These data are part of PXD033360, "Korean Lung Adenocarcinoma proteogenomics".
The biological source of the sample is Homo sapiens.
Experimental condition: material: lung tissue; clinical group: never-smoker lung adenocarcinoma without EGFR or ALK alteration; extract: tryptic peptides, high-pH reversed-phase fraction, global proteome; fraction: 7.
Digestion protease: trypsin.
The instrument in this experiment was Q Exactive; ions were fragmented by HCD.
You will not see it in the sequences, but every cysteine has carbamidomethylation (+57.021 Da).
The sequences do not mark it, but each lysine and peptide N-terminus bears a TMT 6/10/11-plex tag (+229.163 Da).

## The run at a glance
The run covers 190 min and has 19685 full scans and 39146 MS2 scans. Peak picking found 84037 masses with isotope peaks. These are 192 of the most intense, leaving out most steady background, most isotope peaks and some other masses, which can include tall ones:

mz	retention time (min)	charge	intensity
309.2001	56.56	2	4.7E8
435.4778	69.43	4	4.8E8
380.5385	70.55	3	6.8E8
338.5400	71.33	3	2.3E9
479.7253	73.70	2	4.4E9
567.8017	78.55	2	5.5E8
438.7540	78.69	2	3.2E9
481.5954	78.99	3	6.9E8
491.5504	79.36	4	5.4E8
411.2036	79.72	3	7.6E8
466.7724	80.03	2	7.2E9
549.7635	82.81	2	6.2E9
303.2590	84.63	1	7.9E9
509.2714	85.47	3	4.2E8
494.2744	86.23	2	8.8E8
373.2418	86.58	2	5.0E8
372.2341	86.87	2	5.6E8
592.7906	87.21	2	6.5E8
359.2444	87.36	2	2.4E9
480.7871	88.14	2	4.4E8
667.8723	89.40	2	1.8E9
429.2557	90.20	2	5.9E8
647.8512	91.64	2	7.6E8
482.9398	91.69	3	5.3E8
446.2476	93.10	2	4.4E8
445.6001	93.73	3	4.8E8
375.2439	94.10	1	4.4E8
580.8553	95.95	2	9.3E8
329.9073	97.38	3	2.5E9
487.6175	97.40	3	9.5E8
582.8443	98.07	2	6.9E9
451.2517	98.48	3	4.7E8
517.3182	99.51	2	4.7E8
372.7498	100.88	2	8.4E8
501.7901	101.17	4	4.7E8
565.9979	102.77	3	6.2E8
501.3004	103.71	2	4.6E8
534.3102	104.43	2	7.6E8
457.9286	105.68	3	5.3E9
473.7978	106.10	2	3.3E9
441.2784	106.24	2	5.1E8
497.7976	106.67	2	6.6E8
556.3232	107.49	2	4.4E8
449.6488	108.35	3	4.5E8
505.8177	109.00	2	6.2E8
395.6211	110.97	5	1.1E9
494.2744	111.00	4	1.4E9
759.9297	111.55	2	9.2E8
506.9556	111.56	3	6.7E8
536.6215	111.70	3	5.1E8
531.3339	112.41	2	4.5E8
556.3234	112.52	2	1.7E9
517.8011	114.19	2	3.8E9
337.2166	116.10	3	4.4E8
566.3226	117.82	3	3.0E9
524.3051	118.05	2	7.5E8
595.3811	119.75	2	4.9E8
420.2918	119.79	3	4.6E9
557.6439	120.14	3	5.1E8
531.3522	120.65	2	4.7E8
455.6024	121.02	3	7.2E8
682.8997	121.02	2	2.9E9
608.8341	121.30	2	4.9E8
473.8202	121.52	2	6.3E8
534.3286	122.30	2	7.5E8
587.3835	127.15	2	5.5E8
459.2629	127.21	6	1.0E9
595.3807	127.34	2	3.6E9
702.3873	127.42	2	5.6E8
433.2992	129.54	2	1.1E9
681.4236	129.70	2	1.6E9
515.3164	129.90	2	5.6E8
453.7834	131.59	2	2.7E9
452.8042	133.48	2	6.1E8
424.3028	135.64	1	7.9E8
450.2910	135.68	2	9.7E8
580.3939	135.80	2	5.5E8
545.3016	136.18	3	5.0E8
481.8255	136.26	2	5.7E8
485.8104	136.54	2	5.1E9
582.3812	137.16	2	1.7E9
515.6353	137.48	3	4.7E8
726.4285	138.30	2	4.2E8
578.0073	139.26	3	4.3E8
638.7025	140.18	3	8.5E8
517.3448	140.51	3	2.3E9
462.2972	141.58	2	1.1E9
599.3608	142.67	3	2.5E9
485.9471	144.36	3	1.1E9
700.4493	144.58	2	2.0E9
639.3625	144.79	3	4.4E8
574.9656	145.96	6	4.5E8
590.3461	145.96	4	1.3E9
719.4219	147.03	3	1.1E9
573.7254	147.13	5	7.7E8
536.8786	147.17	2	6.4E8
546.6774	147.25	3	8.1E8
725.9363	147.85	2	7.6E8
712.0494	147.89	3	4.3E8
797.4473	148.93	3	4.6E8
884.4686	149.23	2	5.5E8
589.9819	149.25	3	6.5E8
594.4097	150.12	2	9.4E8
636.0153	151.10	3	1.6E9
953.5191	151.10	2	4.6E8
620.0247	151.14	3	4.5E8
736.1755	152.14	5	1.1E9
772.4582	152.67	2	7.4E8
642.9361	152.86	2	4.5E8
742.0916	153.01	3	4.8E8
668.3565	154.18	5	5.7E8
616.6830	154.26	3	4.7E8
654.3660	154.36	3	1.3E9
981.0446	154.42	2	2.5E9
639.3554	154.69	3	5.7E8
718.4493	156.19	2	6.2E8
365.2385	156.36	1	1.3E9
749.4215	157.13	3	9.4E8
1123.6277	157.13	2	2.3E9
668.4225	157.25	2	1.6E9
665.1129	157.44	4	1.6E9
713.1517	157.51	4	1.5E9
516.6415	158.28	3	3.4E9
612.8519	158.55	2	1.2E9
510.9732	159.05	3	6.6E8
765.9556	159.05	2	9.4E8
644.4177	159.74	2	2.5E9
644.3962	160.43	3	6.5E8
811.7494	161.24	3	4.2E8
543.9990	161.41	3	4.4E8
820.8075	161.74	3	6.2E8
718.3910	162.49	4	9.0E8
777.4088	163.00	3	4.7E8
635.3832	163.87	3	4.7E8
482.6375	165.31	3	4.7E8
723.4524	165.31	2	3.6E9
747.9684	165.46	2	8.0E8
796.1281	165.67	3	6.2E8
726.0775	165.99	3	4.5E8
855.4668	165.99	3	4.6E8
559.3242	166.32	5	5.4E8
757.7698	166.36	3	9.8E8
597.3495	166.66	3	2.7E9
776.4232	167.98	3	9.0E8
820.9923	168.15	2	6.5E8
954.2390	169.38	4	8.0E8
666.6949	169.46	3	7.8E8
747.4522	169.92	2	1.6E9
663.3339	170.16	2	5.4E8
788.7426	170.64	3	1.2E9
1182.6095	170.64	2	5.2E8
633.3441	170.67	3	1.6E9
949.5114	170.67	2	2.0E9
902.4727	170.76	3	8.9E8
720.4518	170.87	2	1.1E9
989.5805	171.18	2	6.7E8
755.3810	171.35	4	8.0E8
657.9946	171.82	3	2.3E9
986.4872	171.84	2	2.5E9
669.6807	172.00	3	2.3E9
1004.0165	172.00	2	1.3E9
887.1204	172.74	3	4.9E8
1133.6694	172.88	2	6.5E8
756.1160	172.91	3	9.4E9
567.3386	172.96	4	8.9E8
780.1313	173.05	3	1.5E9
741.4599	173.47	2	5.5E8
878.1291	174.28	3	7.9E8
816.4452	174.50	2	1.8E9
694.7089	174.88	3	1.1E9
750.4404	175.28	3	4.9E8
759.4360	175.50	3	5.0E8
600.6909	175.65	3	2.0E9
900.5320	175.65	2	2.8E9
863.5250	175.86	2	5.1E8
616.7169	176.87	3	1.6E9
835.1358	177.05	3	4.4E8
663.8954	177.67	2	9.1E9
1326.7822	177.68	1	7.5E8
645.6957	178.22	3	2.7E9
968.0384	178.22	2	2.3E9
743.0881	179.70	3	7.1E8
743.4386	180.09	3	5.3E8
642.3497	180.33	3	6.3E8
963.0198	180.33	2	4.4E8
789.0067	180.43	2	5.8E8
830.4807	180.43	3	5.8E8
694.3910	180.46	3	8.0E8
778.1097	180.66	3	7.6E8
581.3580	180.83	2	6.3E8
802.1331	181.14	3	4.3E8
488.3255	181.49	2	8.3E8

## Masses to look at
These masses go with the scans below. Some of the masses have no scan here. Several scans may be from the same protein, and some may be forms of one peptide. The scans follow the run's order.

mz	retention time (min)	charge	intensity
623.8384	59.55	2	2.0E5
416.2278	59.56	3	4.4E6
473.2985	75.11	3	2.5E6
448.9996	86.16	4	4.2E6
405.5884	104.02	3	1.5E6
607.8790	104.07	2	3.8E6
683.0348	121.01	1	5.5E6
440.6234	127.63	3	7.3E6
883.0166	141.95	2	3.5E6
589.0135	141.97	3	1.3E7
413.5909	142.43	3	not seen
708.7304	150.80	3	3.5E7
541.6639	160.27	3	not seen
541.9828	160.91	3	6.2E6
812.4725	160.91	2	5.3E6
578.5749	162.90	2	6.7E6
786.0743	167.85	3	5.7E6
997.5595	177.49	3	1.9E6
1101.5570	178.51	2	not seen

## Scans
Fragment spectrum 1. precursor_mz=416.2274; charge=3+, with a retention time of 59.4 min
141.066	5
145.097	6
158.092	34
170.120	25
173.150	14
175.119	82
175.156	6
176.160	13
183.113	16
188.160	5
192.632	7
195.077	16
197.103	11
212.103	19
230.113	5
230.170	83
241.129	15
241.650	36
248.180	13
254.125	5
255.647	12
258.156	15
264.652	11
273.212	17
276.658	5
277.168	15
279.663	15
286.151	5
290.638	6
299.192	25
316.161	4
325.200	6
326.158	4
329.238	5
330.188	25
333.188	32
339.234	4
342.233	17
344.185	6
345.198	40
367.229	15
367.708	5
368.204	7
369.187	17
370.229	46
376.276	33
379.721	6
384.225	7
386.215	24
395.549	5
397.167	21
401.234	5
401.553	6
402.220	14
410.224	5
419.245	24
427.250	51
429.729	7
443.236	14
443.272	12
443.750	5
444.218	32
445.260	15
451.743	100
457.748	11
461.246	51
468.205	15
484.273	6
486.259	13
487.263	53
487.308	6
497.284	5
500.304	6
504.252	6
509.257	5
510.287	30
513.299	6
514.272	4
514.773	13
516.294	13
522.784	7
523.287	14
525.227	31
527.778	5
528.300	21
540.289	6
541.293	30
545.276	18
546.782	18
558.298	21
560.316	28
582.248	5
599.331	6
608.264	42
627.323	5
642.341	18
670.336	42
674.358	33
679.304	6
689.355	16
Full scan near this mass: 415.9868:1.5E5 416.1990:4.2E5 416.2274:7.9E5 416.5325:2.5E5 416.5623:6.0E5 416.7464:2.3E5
Interpretation: DGREVQGTR [98%]
From: Nidogen-2 (NID2, Q14112)
Explained peaks: {"175.119": "y1 +R", "333.188": "y3 +GT", "461.246": "y4 +Q", "560.316": "y5 +V", "689.355": "y6 +E", "451.743": "y8++ +GR", "345.198": "b1 +D", "402.220": "b2 +G", "279.663": "b3++ +R", "344.185": "b4++ +E", "457.748": "b6++ +VQ", "486.259": "b7++ +G", "158.092": "y1-NH3", "258.156": "y2-H2O", "316.161": "y3-NH3", "443.236": "y4-H2O", "444.218": "y4-NH3", "541.293": "b3-NH3", "670.336": "b4-NH3", "527.778": "b8-H2O++", "410.224": "prec-H2O+++", "230.170": "cleaved tag"}

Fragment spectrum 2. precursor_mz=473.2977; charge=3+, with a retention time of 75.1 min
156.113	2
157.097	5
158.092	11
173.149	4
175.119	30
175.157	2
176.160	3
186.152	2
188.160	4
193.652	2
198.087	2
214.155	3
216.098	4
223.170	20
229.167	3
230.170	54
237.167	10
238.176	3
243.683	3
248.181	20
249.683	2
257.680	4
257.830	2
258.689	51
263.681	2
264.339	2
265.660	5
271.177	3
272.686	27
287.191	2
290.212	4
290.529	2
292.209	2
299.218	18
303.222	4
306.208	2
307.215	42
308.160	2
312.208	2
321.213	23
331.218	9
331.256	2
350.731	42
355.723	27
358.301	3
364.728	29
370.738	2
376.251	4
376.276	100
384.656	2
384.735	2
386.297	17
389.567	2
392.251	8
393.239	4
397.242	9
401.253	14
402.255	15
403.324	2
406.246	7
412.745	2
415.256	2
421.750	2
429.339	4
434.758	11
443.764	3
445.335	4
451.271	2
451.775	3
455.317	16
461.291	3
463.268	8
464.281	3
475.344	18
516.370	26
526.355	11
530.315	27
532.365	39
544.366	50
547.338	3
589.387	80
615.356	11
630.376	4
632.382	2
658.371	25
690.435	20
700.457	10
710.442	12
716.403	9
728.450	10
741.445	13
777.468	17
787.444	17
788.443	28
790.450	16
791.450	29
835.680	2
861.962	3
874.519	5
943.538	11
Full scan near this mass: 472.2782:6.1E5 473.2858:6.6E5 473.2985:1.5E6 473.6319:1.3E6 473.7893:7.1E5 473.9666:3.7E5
Interpretation: GSGAILNTVK [90%]
From: DENN domain-containing protein 1A (DENND1A, Q8TEH3)
Explained peaks: {"376.276": "y1 +K", "475.344": "y2 +V", "238.176": "y2++", "690.435": "y4 +NT", "287.191": "b1 +G", "728.450": "b6", "943.538": "b8 +NT", "710.442": "b6-H2O", "700.457": "a6", "230.170": "cleaved tag"}

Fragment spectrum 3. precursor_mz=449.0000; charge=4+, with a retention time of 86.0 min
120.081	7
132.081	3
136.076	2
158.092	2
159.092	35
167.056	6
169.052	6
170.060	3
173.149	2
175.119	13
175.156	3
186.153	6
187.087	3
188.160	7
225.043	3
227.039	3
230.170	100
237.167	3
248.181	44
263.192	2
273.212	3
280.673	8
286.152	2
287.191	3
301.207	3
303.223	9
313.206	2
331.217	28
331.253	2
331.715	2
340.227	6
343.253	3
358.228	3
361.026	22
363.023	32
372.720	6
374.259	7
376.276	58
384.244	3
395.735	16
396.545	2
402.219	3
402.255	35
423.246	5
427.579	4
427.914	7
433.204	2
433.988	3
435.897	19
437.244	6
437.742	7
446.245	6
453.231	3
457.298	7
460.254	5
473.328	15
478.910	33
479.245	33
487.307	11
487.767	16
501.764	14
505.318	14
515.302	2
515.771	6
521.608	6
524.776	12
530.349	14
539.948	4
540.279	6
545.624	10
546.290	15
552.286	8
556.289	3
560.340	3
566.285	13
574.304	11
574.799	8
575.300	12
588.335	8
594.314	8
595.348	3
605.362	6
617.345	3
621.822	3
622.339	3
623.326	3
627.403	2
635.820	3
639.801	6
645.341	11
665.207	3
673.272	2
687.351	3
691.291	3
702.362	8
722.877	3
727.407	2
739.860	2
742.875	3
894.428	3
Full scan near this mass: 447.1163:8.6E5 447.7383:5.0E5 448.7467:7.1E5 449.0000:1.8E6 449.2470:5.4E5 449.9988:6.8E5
Interpretation: TAWREEEREK via the M+1 peak [99%]
From: Transcription elongation factor SPT6 (SUPT6H, Q7KZ85)
Explained peaks: {"376.276": "y1 +K", "505.318": "y2 +E", "395.735": "y4++ +ER", "460.254": "y5++ +E", "524.776": "y6++ +E", "402.219": "y7+++ +R", "331.217": "b1 +T", "402.255": "b2 +A", "588.335": "b3 +W", "372.720": "b4++ +R", "437.244": "b5++ +E", "501.764": "b6++ +E", "566.285": "b7++ +E", "487.307": "y2-H2O", "515.771": "y6-H2O++", "594.314": "y7-NH3++", "687.351": "y8-NH3++", "722.877": "y9-NH3++", "384.244": "b2-H2O", "727.407": "b4-NH3", "635.820": "b8-NH3++", "303.223": "a1", "374.259": "a2", "560.340": "a3", "159.092": "imm W", "230.170": "cleaved tag", "437.742": "b5++ iso1"}

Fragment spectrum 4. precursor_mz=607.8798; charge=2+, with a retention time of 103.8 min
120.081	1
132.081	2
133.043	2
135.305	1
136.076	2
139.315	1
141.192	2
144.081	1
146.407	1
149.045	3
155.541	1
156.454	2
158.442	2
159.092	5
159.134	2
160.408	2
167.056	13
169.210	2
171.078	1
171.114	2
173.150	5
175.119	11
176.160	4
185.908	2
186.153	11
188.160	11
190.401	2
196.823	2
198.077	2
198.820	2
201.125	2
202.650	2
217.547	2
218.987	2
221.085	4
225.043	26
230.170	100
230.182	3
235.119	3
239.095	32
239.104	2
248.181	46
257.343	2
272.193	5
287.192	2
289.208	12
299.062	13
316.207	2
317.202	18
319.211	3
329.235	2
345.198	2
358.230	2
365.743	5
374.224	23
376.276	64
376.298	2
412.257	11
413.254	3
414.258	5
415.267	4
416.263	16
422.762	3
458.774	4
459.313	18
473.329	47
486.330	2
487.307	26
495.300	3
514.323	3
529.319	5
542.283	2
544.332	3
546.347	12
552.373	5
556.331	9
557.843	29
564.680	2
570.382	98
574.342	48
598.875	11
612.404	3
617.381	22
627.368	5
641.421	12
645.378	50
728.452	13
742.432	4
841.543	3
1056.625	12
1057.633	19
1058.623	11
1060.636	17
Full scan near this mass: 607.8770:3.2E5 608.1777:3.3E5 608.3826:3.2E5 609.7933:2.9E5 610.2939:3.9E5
Interpretation: SGLSAPPK [99%]
From: Isoform 2 of NADH dehydrogenase [ubiquinone] flavoprotein 3, mitochondrial (NDUFV3, P56181-2)
Explained peaks: {"376.276": "y1 +K", "473.329": "y2 +P", "570.382": "y3 +P", "641.421": "y4 +A", "728.452": "y5 +S", "841.543": "y6 +L", "317.202": "b1 +S", "374.224": "b2 +G", "487.307": "b3 +L", "574.342": "b4 +S", "645.378": "b5 +A", "742.432": "b6 +P", "552.373": "y3-H2O", "556.331": "b4-H2O", "627.368": "b5-H2O", "289.208": "a1", "459.313": "a3", "546.347": "a4", "617.381": "a5", "598.875": "prec-H2O++", "171.114": "int GL", "201.125": "int LS", "230.170": "cleaved tag"}

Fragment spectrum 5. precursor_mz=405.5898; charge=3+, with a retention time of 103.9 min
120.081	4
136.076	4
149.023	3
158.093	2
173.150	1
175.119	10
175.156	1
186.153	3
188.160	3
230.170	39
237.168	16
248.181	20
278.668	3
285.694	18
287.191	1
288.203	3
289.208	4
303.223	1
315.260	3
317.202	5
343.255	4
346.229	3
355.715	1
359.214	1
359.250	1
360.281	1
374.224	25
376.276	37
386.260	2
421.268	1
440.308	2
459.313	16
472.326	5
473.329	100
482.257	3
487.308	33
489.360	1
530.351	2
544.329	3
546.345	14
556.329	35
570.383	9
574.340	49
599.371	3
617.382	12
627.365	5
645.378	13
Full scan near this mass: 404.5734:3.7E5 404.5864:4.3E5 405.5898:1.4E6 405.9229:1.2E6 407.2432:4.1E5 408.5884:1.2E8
The same neutral mass as scan 4, at another charge and at about the same time. Recurring here: that scan's b1, b2, b3, b4, b5, y1, y2 and y3.
Interpretation: SGLSAPPK [99%]
From: Isoform 2 of NADH dehydrogenase [ubiquinone] flavoprotein 3, mitochondrial (NDUFV3, P56181-2)
Explained peaks: {"376.276": "y1 +K", "473.329": "y2 +P", "237.168": "y2++", "570.383": "y3 +P", "285.694": "y3++", "421.268": "y6++ +LSA", "317.202": "b1 +S", "374.224": "b2 +G", "487.308": "b3 +L", "574.340": "b4 +S", "645.378": "b5 +A", "359.250": "y1-NH3", "556.329": "b4-H2O", "627.365": "b5-H2O", "289.208": "a1", "346.229": "a2", "459.313": "a3", "546.345": "a4", "617.382": "a5", "230.170": "cleaved tag"}

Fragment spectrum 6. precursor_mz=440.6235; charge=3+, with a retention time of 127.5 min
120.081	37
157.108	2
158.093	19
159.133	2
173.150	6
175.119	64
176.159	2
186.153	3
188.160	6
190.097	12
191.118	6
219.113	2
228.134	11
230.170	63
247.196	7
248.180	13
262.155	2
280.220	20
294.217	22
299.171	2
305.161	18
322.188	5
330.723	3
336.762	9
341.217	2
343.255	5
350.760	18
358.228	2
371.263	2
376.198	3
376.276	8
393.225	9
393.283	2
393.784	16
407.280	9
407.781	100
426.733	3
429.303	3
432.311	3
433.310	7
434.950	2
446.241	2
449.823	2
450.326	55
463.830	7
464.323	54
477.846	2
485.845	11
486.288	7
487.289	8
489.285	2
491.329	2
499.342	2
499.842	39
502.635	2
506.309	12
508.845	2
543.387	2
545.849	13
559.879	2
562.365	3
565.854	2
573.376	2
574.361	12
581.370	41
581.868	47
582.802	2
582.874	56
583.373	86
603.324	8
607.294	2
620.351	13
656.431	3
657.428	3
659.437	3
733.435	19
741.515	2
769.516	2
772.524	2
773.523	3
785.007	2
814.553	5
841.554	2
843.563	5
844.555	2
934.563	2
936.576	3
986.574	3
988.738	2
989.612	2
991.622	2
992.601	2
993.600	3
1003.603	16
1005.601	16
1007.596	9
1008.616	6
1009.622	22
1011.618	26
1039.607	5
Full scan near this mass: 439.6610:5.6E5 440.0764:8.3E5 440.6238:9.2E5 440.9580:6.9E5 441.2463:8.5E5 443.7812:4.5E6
Interpretation: KLNLAFR [99%]
From: YTH domain-containing protein 1 (YTHDC1, Q96MU7)
Explained peaks: {"175.119": "y1 +R", "322.188": "y2 +F", "393.225": "y3 +A", "506.309": "y4 +L", "620.351": "y5 +N", "733.435": "y6 +L", "294.217": "b1++ +K", "350.760": "b2++ +L", "814.553": "b3 +N", "407.781": "b3++", "464.323": "b4++ +L", "499.842": "b5++ +A", "573.376": "b6++ +F", "157.108": "y1-H2O", "158.093": "y1-NH3", "305.161": "y2-NH3", "376.198": "y3-NH3", "489.285": "y4-NH3", "603.324": "y5-NH3", "491.329": "b5-NH3++", "434.950": "prec-NH3+++", "299.171": "int NLA", "341.217": "int LNL", "446.241": "int NLAF", "120.081": "imm F", "230.170": "cleaved tag"}

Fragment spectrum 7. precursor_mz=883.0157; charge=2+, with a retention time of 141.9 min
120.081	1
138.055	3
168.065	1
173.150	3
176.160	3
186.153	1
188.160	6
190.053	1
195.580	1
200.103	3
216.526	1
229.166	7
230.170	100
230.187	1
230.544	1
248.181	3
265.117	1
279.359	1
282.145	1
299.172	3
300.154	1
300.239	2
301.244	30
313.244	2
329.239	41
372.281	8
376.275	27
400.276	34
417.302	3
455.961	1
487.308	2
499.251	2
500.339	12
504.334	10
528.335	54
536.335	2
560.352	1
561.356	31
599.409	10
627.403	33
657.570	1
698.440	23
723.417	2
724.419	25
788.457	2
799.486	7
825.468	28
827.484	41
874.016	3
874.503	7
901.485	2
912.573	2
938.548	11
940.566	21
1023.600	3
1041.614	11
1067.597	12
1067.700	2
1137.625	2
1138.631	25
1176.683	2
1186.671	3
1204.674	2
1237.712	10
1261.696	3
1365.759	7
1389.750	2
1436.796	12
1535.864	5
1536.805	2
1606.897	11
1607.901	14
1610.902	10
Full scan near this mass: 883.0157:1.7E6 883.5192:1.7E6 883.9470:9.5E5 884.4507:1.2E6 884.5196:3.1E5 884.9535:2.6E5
Interpretation: VAQVAEITYGQK [99%]
From: Erlin-2 (ERLIN2, O94905)
Explained peaks: {"376.275": "y1 +K", "504.334": "y2 +Q", "561.356": "y3 +G", "724.419": "y4 +Y", "825.468": "y5 +T", "938.548": "y6 +I", "1067.597": "y7 +E", "1138.631": "y8 +A", "1365.759": "y10 +QV", "1436.796": "y11 +A", "329.239": "b1 +V", "400.276": "b2 +A", "528.335": "b3 +Q", "627.403": "b4 +V", "698.440": "b5 +A", "827.484": "b6 +E", "940.566": "b7 +I", "1041.614": "b8 +T", "1204.674": "b9 +Y", "1261.696": "b10 +G", "1389.750": "b11 +Q", "487.308": "y2-NH3", "1023.600": "b8-H2O", "1186.671": "b9-H2O", "301.244": "a1", "372.281": "a2", "500.339": "a3", "599.409": "a4", "799.486": "a6", "912.573": "a7", "1176.683": "a9", "874.016": "prec-H2O++", "874.503": "prec-NH3++", "200.103": "int AQ", "265.117": "int TY", "282.145": "int VAE-H2O", "299.172": "int AQV", "300.154": "int VAE", "230.170": "cleaved tag"}

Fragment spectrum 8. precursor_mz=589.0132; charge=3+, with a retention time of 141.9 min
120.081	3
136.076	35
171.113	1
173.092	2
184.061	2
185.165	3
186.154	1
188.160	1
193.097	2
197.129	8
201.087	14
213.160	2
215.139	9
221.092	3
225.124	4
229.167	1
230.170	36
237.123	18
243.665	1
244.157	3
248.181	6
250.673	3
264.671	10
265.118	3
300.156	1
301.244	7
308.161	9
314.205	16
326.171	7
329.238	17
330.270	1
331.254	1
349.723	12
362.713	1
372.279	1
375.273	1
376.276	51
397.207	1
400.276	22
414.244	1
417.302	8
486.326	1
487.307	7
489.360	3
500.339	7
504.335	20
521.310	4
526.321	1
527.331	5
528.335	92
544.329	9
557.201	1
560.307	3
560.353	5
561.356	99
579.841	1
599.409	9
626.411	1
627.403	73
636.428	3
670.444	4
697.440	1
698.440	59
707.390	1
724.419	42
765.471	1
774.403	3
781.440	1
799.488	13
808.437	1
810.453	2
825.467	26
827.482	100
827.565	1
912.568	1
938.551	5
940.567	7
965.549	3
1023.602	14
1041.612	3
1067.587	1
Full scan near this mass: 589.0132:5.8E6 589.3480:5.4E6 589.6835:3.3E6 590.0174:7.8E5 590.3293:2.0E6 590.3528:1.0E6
Same neutral mass as scan 7, at another charge and at about the same time. Shared peaks include scan 7's b8, y1, y2, y3, y4, y5, y6 and y7.
Interpretation: VAQVAEITYGQK [99%]
From: Erlin-2 (ERLIN2, O94905)
Explained peaks: {"376.276": "y1 +K", "504.335": "y2 +Q", "561.356": "y3 +G", "724.419": "y4 +Y", "362.713": "y4++", "825.467": "y5 +T", "938.551": "y6 +I", "1067.587": "y7 +E", "329.238": "b1 +V", "400.276": "b2 +A", "528.335": "b3 +Q", "627.403": "b4 +V", "698.440": "b5 +A", "827.482": "b6 +E", "940.567": "b7 +I", "1041.612": "b8 +T", "486.326": "y2-H2O", "487.307": "y2-NH3", "244.157": "y2-NH3++", "544.329": "y3-NH3", "707.390": "y4-NH3", "808.437": "y5-NH3", "810.453": "b6-NH3", "1023.602": "b8-H2O", "301.244": "a1", "372.279": "a2", "500.339": "a3", "599.409": "a4", "670.444": "a5", "799.488": "a6", "912.568": "a7", "171.113": "int VA", "173.092": "int AE-CO", "193.097": "int YG-CO", "197.129": "int IT-H2O", "201.087": "int AE", "215.139": "int IT", "221.092": "int YG", "237.123": "int TY-CO", "265.118": "int TY", "300.156": "int VAE", "136.076": "imm Y", "230.170": "cleaved tag"}

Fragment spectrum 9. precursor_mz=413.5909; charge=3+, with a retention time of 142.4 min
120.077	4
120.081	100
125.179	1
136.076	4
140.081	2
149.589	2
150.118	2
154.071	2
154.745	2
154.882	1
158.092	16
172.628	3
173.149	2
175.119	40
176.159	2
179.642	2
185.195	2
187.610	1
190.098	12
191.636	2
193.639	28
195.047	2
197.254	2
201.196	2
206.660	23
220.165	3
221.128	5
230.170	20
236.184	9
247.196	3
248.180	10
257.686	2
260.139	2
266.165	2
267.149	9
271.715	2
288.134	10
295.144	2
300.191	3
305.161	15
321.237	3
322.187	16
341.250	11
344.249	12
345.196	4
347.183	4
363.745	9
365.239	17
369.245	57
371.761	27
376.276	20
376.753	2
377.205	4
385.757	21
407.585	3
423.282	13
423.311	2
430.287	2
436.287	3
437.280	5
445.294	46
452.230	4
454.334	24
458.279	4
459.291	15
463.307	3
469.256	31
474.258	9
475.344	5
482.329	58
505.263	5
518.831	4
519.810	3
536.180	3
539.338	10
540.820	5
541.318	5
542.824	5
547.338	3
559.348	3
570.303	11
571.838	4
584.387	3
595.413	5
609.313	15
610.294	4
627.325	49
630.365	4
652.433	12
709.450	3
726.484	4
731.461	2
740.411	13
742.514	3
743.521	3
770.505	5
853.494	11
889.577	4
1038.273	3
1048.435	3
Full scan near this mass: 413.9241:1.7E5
Interpretation: RLLGTFFR [99%]
From: Dedicator of cytokinesis protein 11 (DOCK11, Q5JSL3)
Explained peaks: {"175.119": "y1 +R", "322.187": "y2 +F", "469.256": "y3 +F", "570.303": "y4 +T", "627.325": "y5 +G", "740.411": "y6 +L", "853.494": "y7 +L", "193.639": "b1++ +R", "770.505": "b5", "385.757": "b5++", "459.291": "b6++ +F", "158.092": "y1-NH3", "305.161": "y2-NH3", "452.230": "y3-NH3", "609.313": "y5-H2O", "610.294": "y5-NH3", "482.329": "b2-NH3", "595.413": "b3-NH3", "652.433": "b4-NH3", "376.753": "b5-H2O++", "742.514": "a5", "407.585": "prec-H2O+++", "267.149": "int FF-CO", "295.144": "int FF", "120.081": "imm F", "230.170": "cleaved tag"}

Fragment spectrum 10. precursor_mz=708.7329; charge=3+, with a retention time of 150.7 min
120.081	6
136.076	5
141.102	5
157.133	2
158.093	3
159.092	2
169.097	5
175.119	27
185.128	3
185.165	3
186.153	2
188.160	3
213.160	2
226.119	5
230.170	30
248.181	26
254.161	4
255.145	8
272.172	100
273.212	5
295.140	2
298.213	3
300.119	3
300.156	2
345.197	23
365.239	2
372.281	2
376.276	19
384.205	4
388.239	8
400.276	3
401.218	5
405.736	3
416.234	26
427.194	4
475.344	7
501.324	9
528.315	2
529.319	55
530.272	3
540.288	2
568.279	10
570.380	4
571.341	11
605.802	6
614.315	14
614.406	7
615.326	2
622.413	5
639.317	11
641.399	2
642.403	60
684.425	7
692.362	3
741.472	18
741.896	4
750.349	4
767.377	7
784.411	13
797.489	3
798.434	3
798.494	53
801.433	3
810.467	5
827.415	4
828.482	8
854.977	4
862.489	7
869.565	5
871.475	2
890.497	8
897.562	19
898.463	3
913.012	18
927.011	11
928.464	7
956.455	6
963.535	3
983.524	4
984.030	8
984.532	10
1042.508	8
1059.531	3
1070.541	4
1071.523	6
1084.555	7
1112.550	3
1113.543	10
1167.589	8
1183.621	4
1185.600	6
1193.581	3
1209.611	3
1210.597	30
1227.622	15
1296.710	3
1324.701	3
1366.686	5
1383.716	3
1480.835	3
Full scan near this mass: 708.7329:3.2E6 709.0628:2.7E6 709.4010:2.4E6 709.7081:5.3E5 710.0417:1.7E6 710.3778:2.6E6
Interpretation: DALLVGVPAGSNPFREPR [99%]
From: Guanine nucleotide-binding protein G(I)/G(S)/G(O) subunit gamma-10 (GNG10, P50151)
Explained peaks: {"175.119": "y1 +R", "272.172": "y2 +P", "401.218": "y3 +E", "801.433": "y6 +PFR", "1059.531": "y9 +GSN", "530.272": "y9++", "1227.622": "y11 +PA", "614.315": "y11++", "1383.716": "y13 +GV", "692.362": "y13++", "741.896": "y14++ +V", "798.434": "y15++ +L", "854.977": "y16++ +L", "890.497": "y17++ +A", "345.197": "b1 +D", "416.234": "b2 +A", "529.319": "b3 +L", "642.403": "b4 +L", "741.472": "b5 +V", "798.494": "b6 +G", "897.562": "b7 +V", "862.489": "b15++", "927.011": "b16++ +E", "158.093": "y1-NH3", "254.161": "y2-H2O", "255.145": "y2-NH3", "540.288": "y4-NH3", "784.411": "y6-NH3", "1042.508": "y9-NH3", "1112.550": "y10-H2O", "1113.543": "y10-NH3", "1209.611": "y11-H2O", "1210.597": "y11-NH3", "605.802": "y11-NH3++", "1366.686": "y13-NH3", "388.239": "a2", "501.324": "a3", "614.406": "a4", "869.565": "a7", "141.102": "int PA-CO", "157.133": "int AL-CO", "169.097": "int PA", "185.128": "int AL", "185.165": "int LV-CO", "213.160": "int LV", "226.119": "int PAG", "298.213": "int ALL", "427.194": "int PAGSN", "120.081": "imm F", "230.170": "cleaved tag"}

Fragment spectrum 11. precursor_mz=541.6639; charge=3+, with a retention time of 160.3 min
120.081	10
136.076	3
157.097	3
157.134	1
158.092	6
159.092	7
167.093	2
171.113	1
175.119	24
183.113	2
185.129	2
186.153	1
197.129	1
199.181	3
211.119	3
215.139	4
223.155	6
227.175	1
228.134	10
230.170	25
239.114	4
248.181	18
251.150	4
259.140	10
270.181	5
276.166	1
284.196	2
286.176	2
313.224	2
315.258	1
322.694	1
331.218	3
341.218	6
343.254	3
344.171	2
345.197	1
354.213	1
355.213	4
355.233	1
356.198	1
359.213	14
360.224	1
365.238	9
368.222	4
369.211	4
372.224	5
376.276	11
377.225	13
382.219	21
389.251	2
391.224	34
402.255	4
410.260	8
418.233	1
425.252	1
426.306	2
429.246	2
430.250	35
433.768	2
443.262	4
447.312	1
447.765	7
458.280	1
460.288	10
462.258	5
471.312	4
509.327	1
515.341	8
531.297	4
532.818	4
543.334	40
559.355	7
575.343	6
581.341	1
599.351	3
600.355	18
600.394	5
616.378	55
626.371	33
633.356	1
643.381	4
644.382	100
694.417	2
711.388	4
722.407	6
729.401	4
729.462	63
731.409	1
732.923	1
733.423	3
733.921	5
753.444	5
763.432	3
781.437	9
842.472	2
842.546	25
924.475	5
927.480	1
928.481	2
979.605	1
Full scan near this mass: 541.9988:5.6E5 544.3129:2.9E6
Interpretation: EAITHLLGVALTR [99%]
From: Condensin complex subunit 1 (NCAPD2, Q15021)
Explained peaks: {"175.119": "y1 +R", "276.166": "y2 +T", "389.251": "y3 +L", "460.288": "y4 +A", "559.355": "y5 +V", "616.378": "y6 +G", "729.462": "y7 +L", "365.238": "y7++", "842.546": "y8 +L", "979.605": "y9 +H", "359.213": "b1 +E", "430.250": "b2 +A", "543.334": "b3 +I", "644.382": "b4 +T", "781.437": "b5 +H", "391.224": "b5++", "447.765": "b6++ +L", "532.818": "b8++ +LG", "158.092": "y1-NH3", "259.140": "y2-NH3", "372.224": "y3-NH3", "443.262": "y4-NH3", "599.351": "y6-NH3", "626.371": "b4-H2O", "763.432": "b5-H2O", "382.219": "b5-H2O++", "331.218": "a1", "402.255": "a2", "515.341": "a3", "753.444": "a5", "157.097": "int GV", "157.134": "int AI-CO", "171.113": "int LG", "185.129": "int AI", "197.129": "int IT-H2O", "199.181": "int LL-CO", "211.119": "int TH-CO", "215.139": "int IT", "223.155": "int HL-CO", "227.175": "int LL", "228.134": "int GVA", "239.114": "int TH", "251.150": "int HL", "270.181": "int LGV", "284.196": "int LLG", "286.176": "int AIT", "341.218": "int LGVA", "230.170": "cleaved tag"}

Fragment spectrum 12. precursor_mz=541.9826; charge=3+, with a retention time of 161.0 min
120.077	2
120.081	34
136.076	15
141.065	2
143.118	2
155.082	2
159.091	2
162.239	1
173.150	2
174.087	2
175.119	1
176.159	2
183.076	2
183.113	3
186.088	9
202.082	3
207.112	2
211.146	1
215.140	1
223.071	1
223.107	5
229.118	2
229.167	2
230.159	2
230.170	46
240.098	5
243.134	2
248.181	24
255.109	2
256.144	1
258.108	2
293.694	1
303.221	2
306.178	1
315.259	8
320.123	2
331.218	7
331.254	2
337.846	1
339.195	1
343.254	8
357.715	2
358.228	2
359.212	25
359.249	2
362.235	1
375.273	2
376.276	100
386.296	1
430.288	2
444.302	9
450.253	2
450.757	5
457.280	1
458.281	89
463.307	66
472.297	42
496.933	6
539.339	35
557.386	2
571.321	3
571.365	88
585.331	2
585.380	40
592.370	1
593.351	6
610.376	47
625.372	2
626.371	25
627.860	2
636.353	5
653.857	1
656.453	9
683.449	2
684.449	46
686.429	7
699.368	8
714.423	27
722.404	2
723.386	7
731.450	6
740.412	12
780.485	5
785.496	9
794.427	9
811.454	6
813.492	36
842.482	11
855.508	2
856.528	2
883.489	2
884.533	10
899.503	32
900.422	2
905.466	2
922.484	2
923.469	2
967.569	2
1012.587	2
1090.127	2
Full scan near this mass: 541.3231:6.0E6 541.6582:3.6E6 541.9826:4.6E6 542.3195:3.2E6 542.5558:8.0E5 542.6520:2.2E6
Interpretation: LDLLEANSYK [99%]
From: Nostrin (NOSTRIN, Q8IVI9)
Explained peaks: {"376.276": "y1 +K", "539.339": "y2 +Y", "626.371": "y3 +S", "740.412": "y4 +N", "811.454": "y5 +A", "343.254": "b1 +L", "458.281": "b2 +D", "571.365": "b3 +L", "684.449": "b4 +L", "813.492": "b5 +E", "884.533": "b6 +A", "359.249": "y1-NH3", "722.404": "y4-H2O", "723.386": "y4-NH3", "794.427": "y5-NH3", "922.484": "y6-H2O", "923.469": "y6-NH3", "315.259": "a1", "430.288": "a2", "656.453": "a4", "785.496": "a5", "174.087": "int NS-CO", "186.088": "int AN", "202.082": "int NS", "215.140": "int LE-CO", "229.118": "int DL", "243.134": "int LE", "136.076": "imm Y", "230.170": "cleaved tag"}
Likely co-fragmented peptide: EILEQGLFSK, charge 3, m/z 541.32; its peaks: y2 463.307, b2 472.297, b3 585.380, y3 610.376, b4 714.423, y5 780.485, b5 842.482, b6 899.503, b7 1012.587

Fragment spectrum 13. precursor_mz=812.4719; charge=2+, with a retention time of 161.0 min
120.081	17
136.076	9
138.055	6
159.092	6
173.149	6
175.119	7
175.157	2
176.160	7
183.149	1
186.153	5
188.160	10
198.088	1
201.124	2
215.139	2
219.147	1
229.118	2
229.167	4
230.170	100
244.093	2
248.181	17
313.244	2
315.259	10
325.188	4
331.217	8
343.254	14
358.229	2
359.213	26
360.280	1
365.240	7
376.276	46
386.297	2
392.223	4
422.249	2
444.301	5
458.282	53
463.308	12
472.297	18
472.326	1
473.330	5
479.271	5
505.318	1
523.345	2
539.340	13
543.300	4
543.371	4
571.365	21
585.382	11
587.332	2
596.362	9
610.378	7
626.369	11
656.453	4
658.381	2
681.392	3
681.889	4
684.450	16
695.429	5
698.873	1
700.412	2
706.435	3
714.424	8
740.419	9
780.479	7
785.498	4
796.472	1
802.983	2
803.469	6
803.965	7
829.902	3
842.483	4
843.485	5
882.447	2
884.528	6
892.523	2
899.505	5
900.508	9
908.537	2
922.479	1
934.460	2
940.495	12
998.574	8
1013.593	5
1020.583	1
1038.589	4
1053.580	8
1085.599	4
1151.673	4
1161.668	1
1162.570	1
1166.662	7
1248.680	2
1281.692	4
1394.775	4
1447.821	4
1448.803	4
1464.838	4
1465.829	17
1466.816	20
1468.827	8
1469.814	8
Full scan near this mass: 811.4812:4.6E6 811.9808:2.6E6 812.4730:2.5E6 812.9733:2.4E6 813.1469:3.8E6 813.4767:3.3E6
The same neutral mass as scan 12, in a different charge state and at about the same time. Shared peaks include scan 12's b2, b3, b4, b6, y1, y2, y3 and y4.
Interpretation: LDLLEANSYK [99%]
From: Nostrin (NOSTRIN, Q8IVI9)
Explained peaks: {"376.276": "y1 +K", "539.340": "y2 +Y", "626.369": "y3 +S", "740.419": "y4 +N", "940.495": "y6 +EA", "1053.580": "y7 +L", "1166.662": "y8 +L", "1281.692": "y9 +D", "343.254": "b1 +L", "458.282": "b2 +D", "571.365": "b3 +L", "684.450": "b4 +L", "884.528": "b6 +EA", "998.574": "b7 +N", "1085.599": "b8 +S", "922.479": "y6-H2O", "315.259": "a1", "543.371": "a3", "656.453": "a4", "803.469": "prec-H2O++", "803.965": "prec-NH3++", "136.076": "imm Y", "230.170": "cleaved tag"}

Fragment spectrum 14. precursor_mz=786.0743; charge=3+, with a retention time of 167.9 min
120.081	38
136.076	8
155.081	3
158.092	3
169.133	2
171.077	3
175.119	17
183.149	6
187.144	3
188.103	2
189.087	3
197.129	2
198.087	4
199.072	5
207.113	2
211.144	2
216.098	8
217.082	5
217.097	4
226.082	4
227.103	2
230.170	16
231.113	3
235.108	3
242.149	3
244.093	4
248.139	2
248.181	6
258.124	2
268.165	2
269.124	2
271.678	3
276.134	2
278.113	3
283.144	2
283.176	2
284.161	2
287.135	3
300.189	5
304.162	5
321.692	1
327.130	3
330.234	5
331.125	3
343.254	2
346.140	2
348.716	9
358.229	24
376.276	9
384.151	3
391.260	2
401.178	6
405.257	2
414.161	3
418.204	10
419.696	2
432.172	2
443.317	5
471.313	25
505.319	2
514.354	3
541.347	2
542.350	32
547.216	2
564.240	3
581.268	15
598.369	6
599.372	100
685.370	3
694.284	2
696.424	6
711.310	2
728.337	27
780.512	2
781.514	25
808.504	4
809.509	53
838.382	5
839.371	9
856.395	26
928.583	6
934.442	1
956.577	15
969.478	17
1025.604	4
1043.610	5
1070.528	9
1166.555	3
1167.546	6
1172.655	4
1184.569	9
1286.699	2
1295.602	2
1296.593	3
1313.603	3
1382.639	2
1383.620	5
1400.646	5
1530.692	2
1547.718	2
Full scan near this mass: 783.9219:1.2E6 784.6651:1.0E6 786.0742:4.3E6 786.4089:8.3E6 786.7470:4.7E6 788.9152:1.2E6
Interpretation: QLAGPLFSENTLQFYNER [99%]
From: Mediator of RNA polymerase II transcription subunit 24 (MED24, O75448)
Explained peaks: {"175.119": "y1 +R", "304.162": "y2 +E", "418.204": "y3 +N", "581.268": "y4 +Y", "728.337": "y5 +F", "856.395": "y6 +Q", "969.478": "y7 +L", "1070.528": "y8 +T", "1184.569": "y9 +N", "1313.603": "y10 +E", "1400.646": "y11 +S", "1547.718": "y12 +F", "358.229": "b1 +Q", "471.313": "b2 +L", "542.350": "b3 +A", "599.372": "b4 +G", "696.424": "b5 +P", "809.509": "b6 +L", "956.577": "b7 +F", "1043.610": "b8 +S", "1172.655": "b9 +E", "1286.699": "b10 +N", "158.092": "y1-NH3", "287.135": "y2-NH3", "401.178": "y3-NH3", "564.240": "y4-NH3", "711.310": "y5-NH3", "838.382": "y6-H2O", "839.371": "y6-NH3", "419.696": "y6-H2O++", "1166.555": "y9-H2O", "1167.546": "y9-NH3", "1295.602": "y10-H2O", "1296.593": "y10-NH3", "1382.639": "y11-H2O", "1383.620": "y11-NH3", "1530.692": "y12-NH3", "1025.604": "b8-H2O", "330.234": "a1", "443.317": "a2", "514.354": "a3", "781.514": "a6", "928.583": "a7", "155.081": "int GP", "183.149": "int PL-CO", "188.103": "int NT-CO", "189.087": "int SE-CO", "198.087": "int NT-H2O", "199.072": "int SE-H2O", "207.113": "int FS-CO", "211.144": "int PL", "216.098": "int NT", "217.082": "int SE", "217.097": "int FS-H2O", "226.082": "int EN-H2O", "235.108": "int FS", "242.149": "int LQ", "244.093": "int EN", "248.139": "int QF-CO", "268.165": "int GPL", "276.134": "int QF", "278.113": "int YN", "331.125": "int SEN", "432.172": "int SENT", "120.081": "imm F", "136.076": "imm Y", "230.170": "cleaved tag"}

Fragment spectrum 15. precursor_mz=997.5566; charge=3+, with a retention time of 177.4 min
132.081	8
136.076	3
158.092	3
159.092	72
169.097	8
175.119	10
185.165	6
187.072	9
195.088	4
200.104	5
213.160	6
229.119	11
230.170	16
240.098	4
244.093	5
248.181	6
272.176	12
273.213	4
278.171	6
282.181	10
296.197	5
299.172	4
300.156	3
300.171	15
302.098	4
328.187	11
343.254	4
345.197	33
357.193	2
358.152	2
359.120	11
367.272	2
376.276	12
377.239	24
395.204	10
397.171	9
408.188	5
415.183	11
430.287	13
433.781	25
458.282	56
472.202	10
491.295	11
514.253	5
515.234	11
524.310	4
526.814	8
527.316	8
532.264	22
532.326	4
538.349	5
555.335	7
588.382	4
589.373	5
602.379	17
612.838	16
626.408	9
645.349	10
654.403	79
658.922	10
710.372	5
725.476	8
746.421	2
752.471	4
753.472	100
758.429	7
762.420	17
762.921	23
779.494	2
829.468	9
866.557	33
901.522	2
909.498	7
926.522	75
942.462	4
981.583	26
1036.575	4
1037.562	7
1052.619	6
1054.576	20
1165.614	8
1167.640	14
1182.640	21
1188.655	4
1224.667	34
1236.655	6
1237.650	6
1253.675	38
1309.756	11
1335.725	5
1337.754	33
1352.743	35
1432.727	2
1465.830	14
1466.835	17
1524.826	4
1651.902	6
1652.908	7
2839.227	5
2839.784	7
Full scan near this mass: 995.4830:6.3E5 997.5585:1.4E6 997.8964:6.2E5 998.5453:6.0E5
Interpretation: DIPVVIDADGLWLVAQQPALIHGYR via the M+2 peak [99%]
From: ATP-dependent (S)-NAD(P)H-hydrate dehydratase (NAXD, Q8IW45)
Explained peaks: {"175.119": "y1 +R", "395.204": "y3 +GY", "532.264": "y4 +H", "645.349": "y5 +I", "758.429": "y6 +L", "829.468": "y7 +A", "926.522": "y8 +P", "1054.576": "y9 +Q", "1182.640": "y10 +Q", "1253.675": "y11 +A", "1352.743": "y12 +V", "1465.830": "y13 +L", "1651.902": "y14 +W", "345.197": "b1 +D", "458.282": "b2 +I", "555.335": "b3 +P", "654.403": "b4 +V", "753.472": "b5 +V", "866.557": "b6 +I", "981.583": "b7 +D", "1052.619": "b8 +A", "1167.640": "b9 +D", "1224.667": "b10 +G", "1337.754": "b11 +L", "158.092": "y1-NH3", "514.253": "y4-H2O", "515.234": "y4-NH3", "909.498": "y8-NH3", "1037.562": "y9-NH3", "1165.614": "y10-NH3", "1236.655": "y11-NH3", "1335.725": "y12-NH3", "430.287": "a2", "626.408": "a4", "725.476": "a5", "1309.756": "a11", "169.097": "int PA", "185.165": "int VI-CO", "187.072": "int DA", "195.088": "int HG", "200.104": "int AQ", "213.160": "int VI", "229.119": "int ID", "244.093": "int ADG", "272.176": "int LW-CO", "282.181": "int PAL", "296.197": "int PVV", "299.172": "int VAQ", "300.156": "int IDA", "300.171": "int LW", "302.098": "int DAD", "328.187": "int VID", "357.193": "int GLW", "358.152": "int HGY", "359.120": "int DADG", "415.183": "int IDAD", "524.310": "int PVVID", "532.326": "int PALIH", "136.076": "imm Y", "159.092": "imm W", "230.170": "cleaved tag", "1237.650": "y11-NH3 iso1", "1466.835": "y13 iso1", "1652.908": "y14 iso1"}

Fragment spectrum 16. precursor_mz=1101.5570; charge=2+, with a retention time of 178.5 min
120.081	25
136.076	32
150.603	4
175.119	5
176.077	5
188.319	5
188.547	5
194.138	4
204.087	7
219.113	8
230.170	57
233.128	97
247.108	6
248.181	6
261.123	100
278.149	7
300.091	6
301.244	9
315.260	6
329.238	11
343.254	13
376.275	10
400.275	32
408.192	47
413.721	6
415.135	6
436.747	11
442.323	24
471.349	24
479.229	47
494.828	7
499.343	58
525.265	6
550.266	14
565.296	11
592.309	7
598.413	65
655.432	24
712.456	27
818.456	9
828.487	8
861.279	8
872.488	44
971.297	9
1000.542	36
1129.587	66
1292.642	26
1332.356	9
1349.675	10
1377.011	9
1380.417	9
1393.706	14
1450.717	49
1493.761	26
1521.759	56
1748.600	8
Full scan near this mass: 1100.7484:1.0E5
Interpretation: IGVVGGCQEYTGAPYFAAI [99%]
From: ATP-dependent (S)-NAD(P)H-hydrate dehydratase (NAXD, Q8IW45)
Explained peaks: {"343.254": "b1 +I", "400.275": "b2 +G", "499.343": "b3 +V", "598.413": "b4 +V", "655.432": "b5 +G", "712.456": "b6 +G", "872.488": "b7 +C", "1000.542": "b8 +Q", "1129.587": "b9 +E", "1292.642": "b10 +Y", "1393.706": "b11 +T", "1450.717": "b12 +G", "1521.759": "b13 +A", "315.260": "a1", "471.349": "a3", "1493.761": "a13", "219.113": "int FA", "233.128": "int PY-CO", "261.123": "int PY", "408.192": "int PYF", "479.229": "int APYF", "550.266": "int PYFAA", "120.081": "imm F", "136.076": "imm Y", "230.170": "cleaved tag"}

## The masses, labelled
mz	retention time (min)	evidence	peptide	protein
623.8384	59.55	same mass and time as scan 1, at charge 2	DGREVQGTR	NID2
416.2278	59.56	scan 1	DGREVQGTR	NID2
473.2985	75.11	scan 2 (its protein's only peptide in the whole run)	GSGAILNTVK	DENND1A (rests on one peptide)
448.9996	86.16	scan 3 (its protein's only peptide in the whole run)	TAWREEEREK via the M+1 peak	SUPT6H (rests on one peptide)
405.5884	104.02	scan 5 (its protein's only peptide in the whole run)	SGLSAPPK	NDUFV3 (rests on one peptide)
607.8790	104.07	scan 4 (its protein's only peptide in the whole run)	SGLSAPPK	NDUFV3 (rests on one peptide)
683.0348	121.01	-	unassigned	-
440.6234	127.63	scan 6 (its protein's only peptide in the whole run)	KLNLAFR	YTHDC1 (rests on one peptide)
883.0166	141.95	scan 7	VAQVAEITYGQK	ERLIN2
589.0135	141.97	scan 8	VAQVAEITYGQK	ERLIN2
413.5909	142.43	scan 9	RLLGTFFR	DOCK11
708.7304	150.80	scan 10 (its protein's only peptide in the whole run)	DALLVGVPAGSNPFREPR	GNG10 (rests on one peptide)
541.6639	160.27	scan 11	EAITHLLGVALTR	NCAPD2
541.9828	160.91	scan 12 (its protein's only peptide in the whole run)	LDLLEANSYK	NOSTRIN (rests on one peptide)
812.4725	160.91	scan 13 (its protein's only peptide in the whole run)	LDLLEANSYK	NOSTRIN (rests on one peptide)
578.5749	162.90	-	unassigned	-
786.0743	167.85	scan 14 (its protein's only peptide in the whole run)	QLAGPLFSENTLQFYNER	MED24 (rests on one peptide)
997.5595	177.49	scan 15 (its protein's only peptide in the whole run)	DIPVVIDADGLWLVAQQPALIHGYR via the M+2 peak	NAXD (rests on one peptide)
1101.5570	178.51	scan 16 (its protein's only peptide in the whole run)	IGVVGGCQEYTGAPYFAAI	NAXD (rests on one peptide)

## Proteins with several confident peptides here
- Scans 15 and 16: 2 peptides of ATP-dependent (S)-NAD(P)H-hydrate dehydratase (NAXD, Q8IW45). These scans cover residues 76-94 and 175-199 of its 347 residues.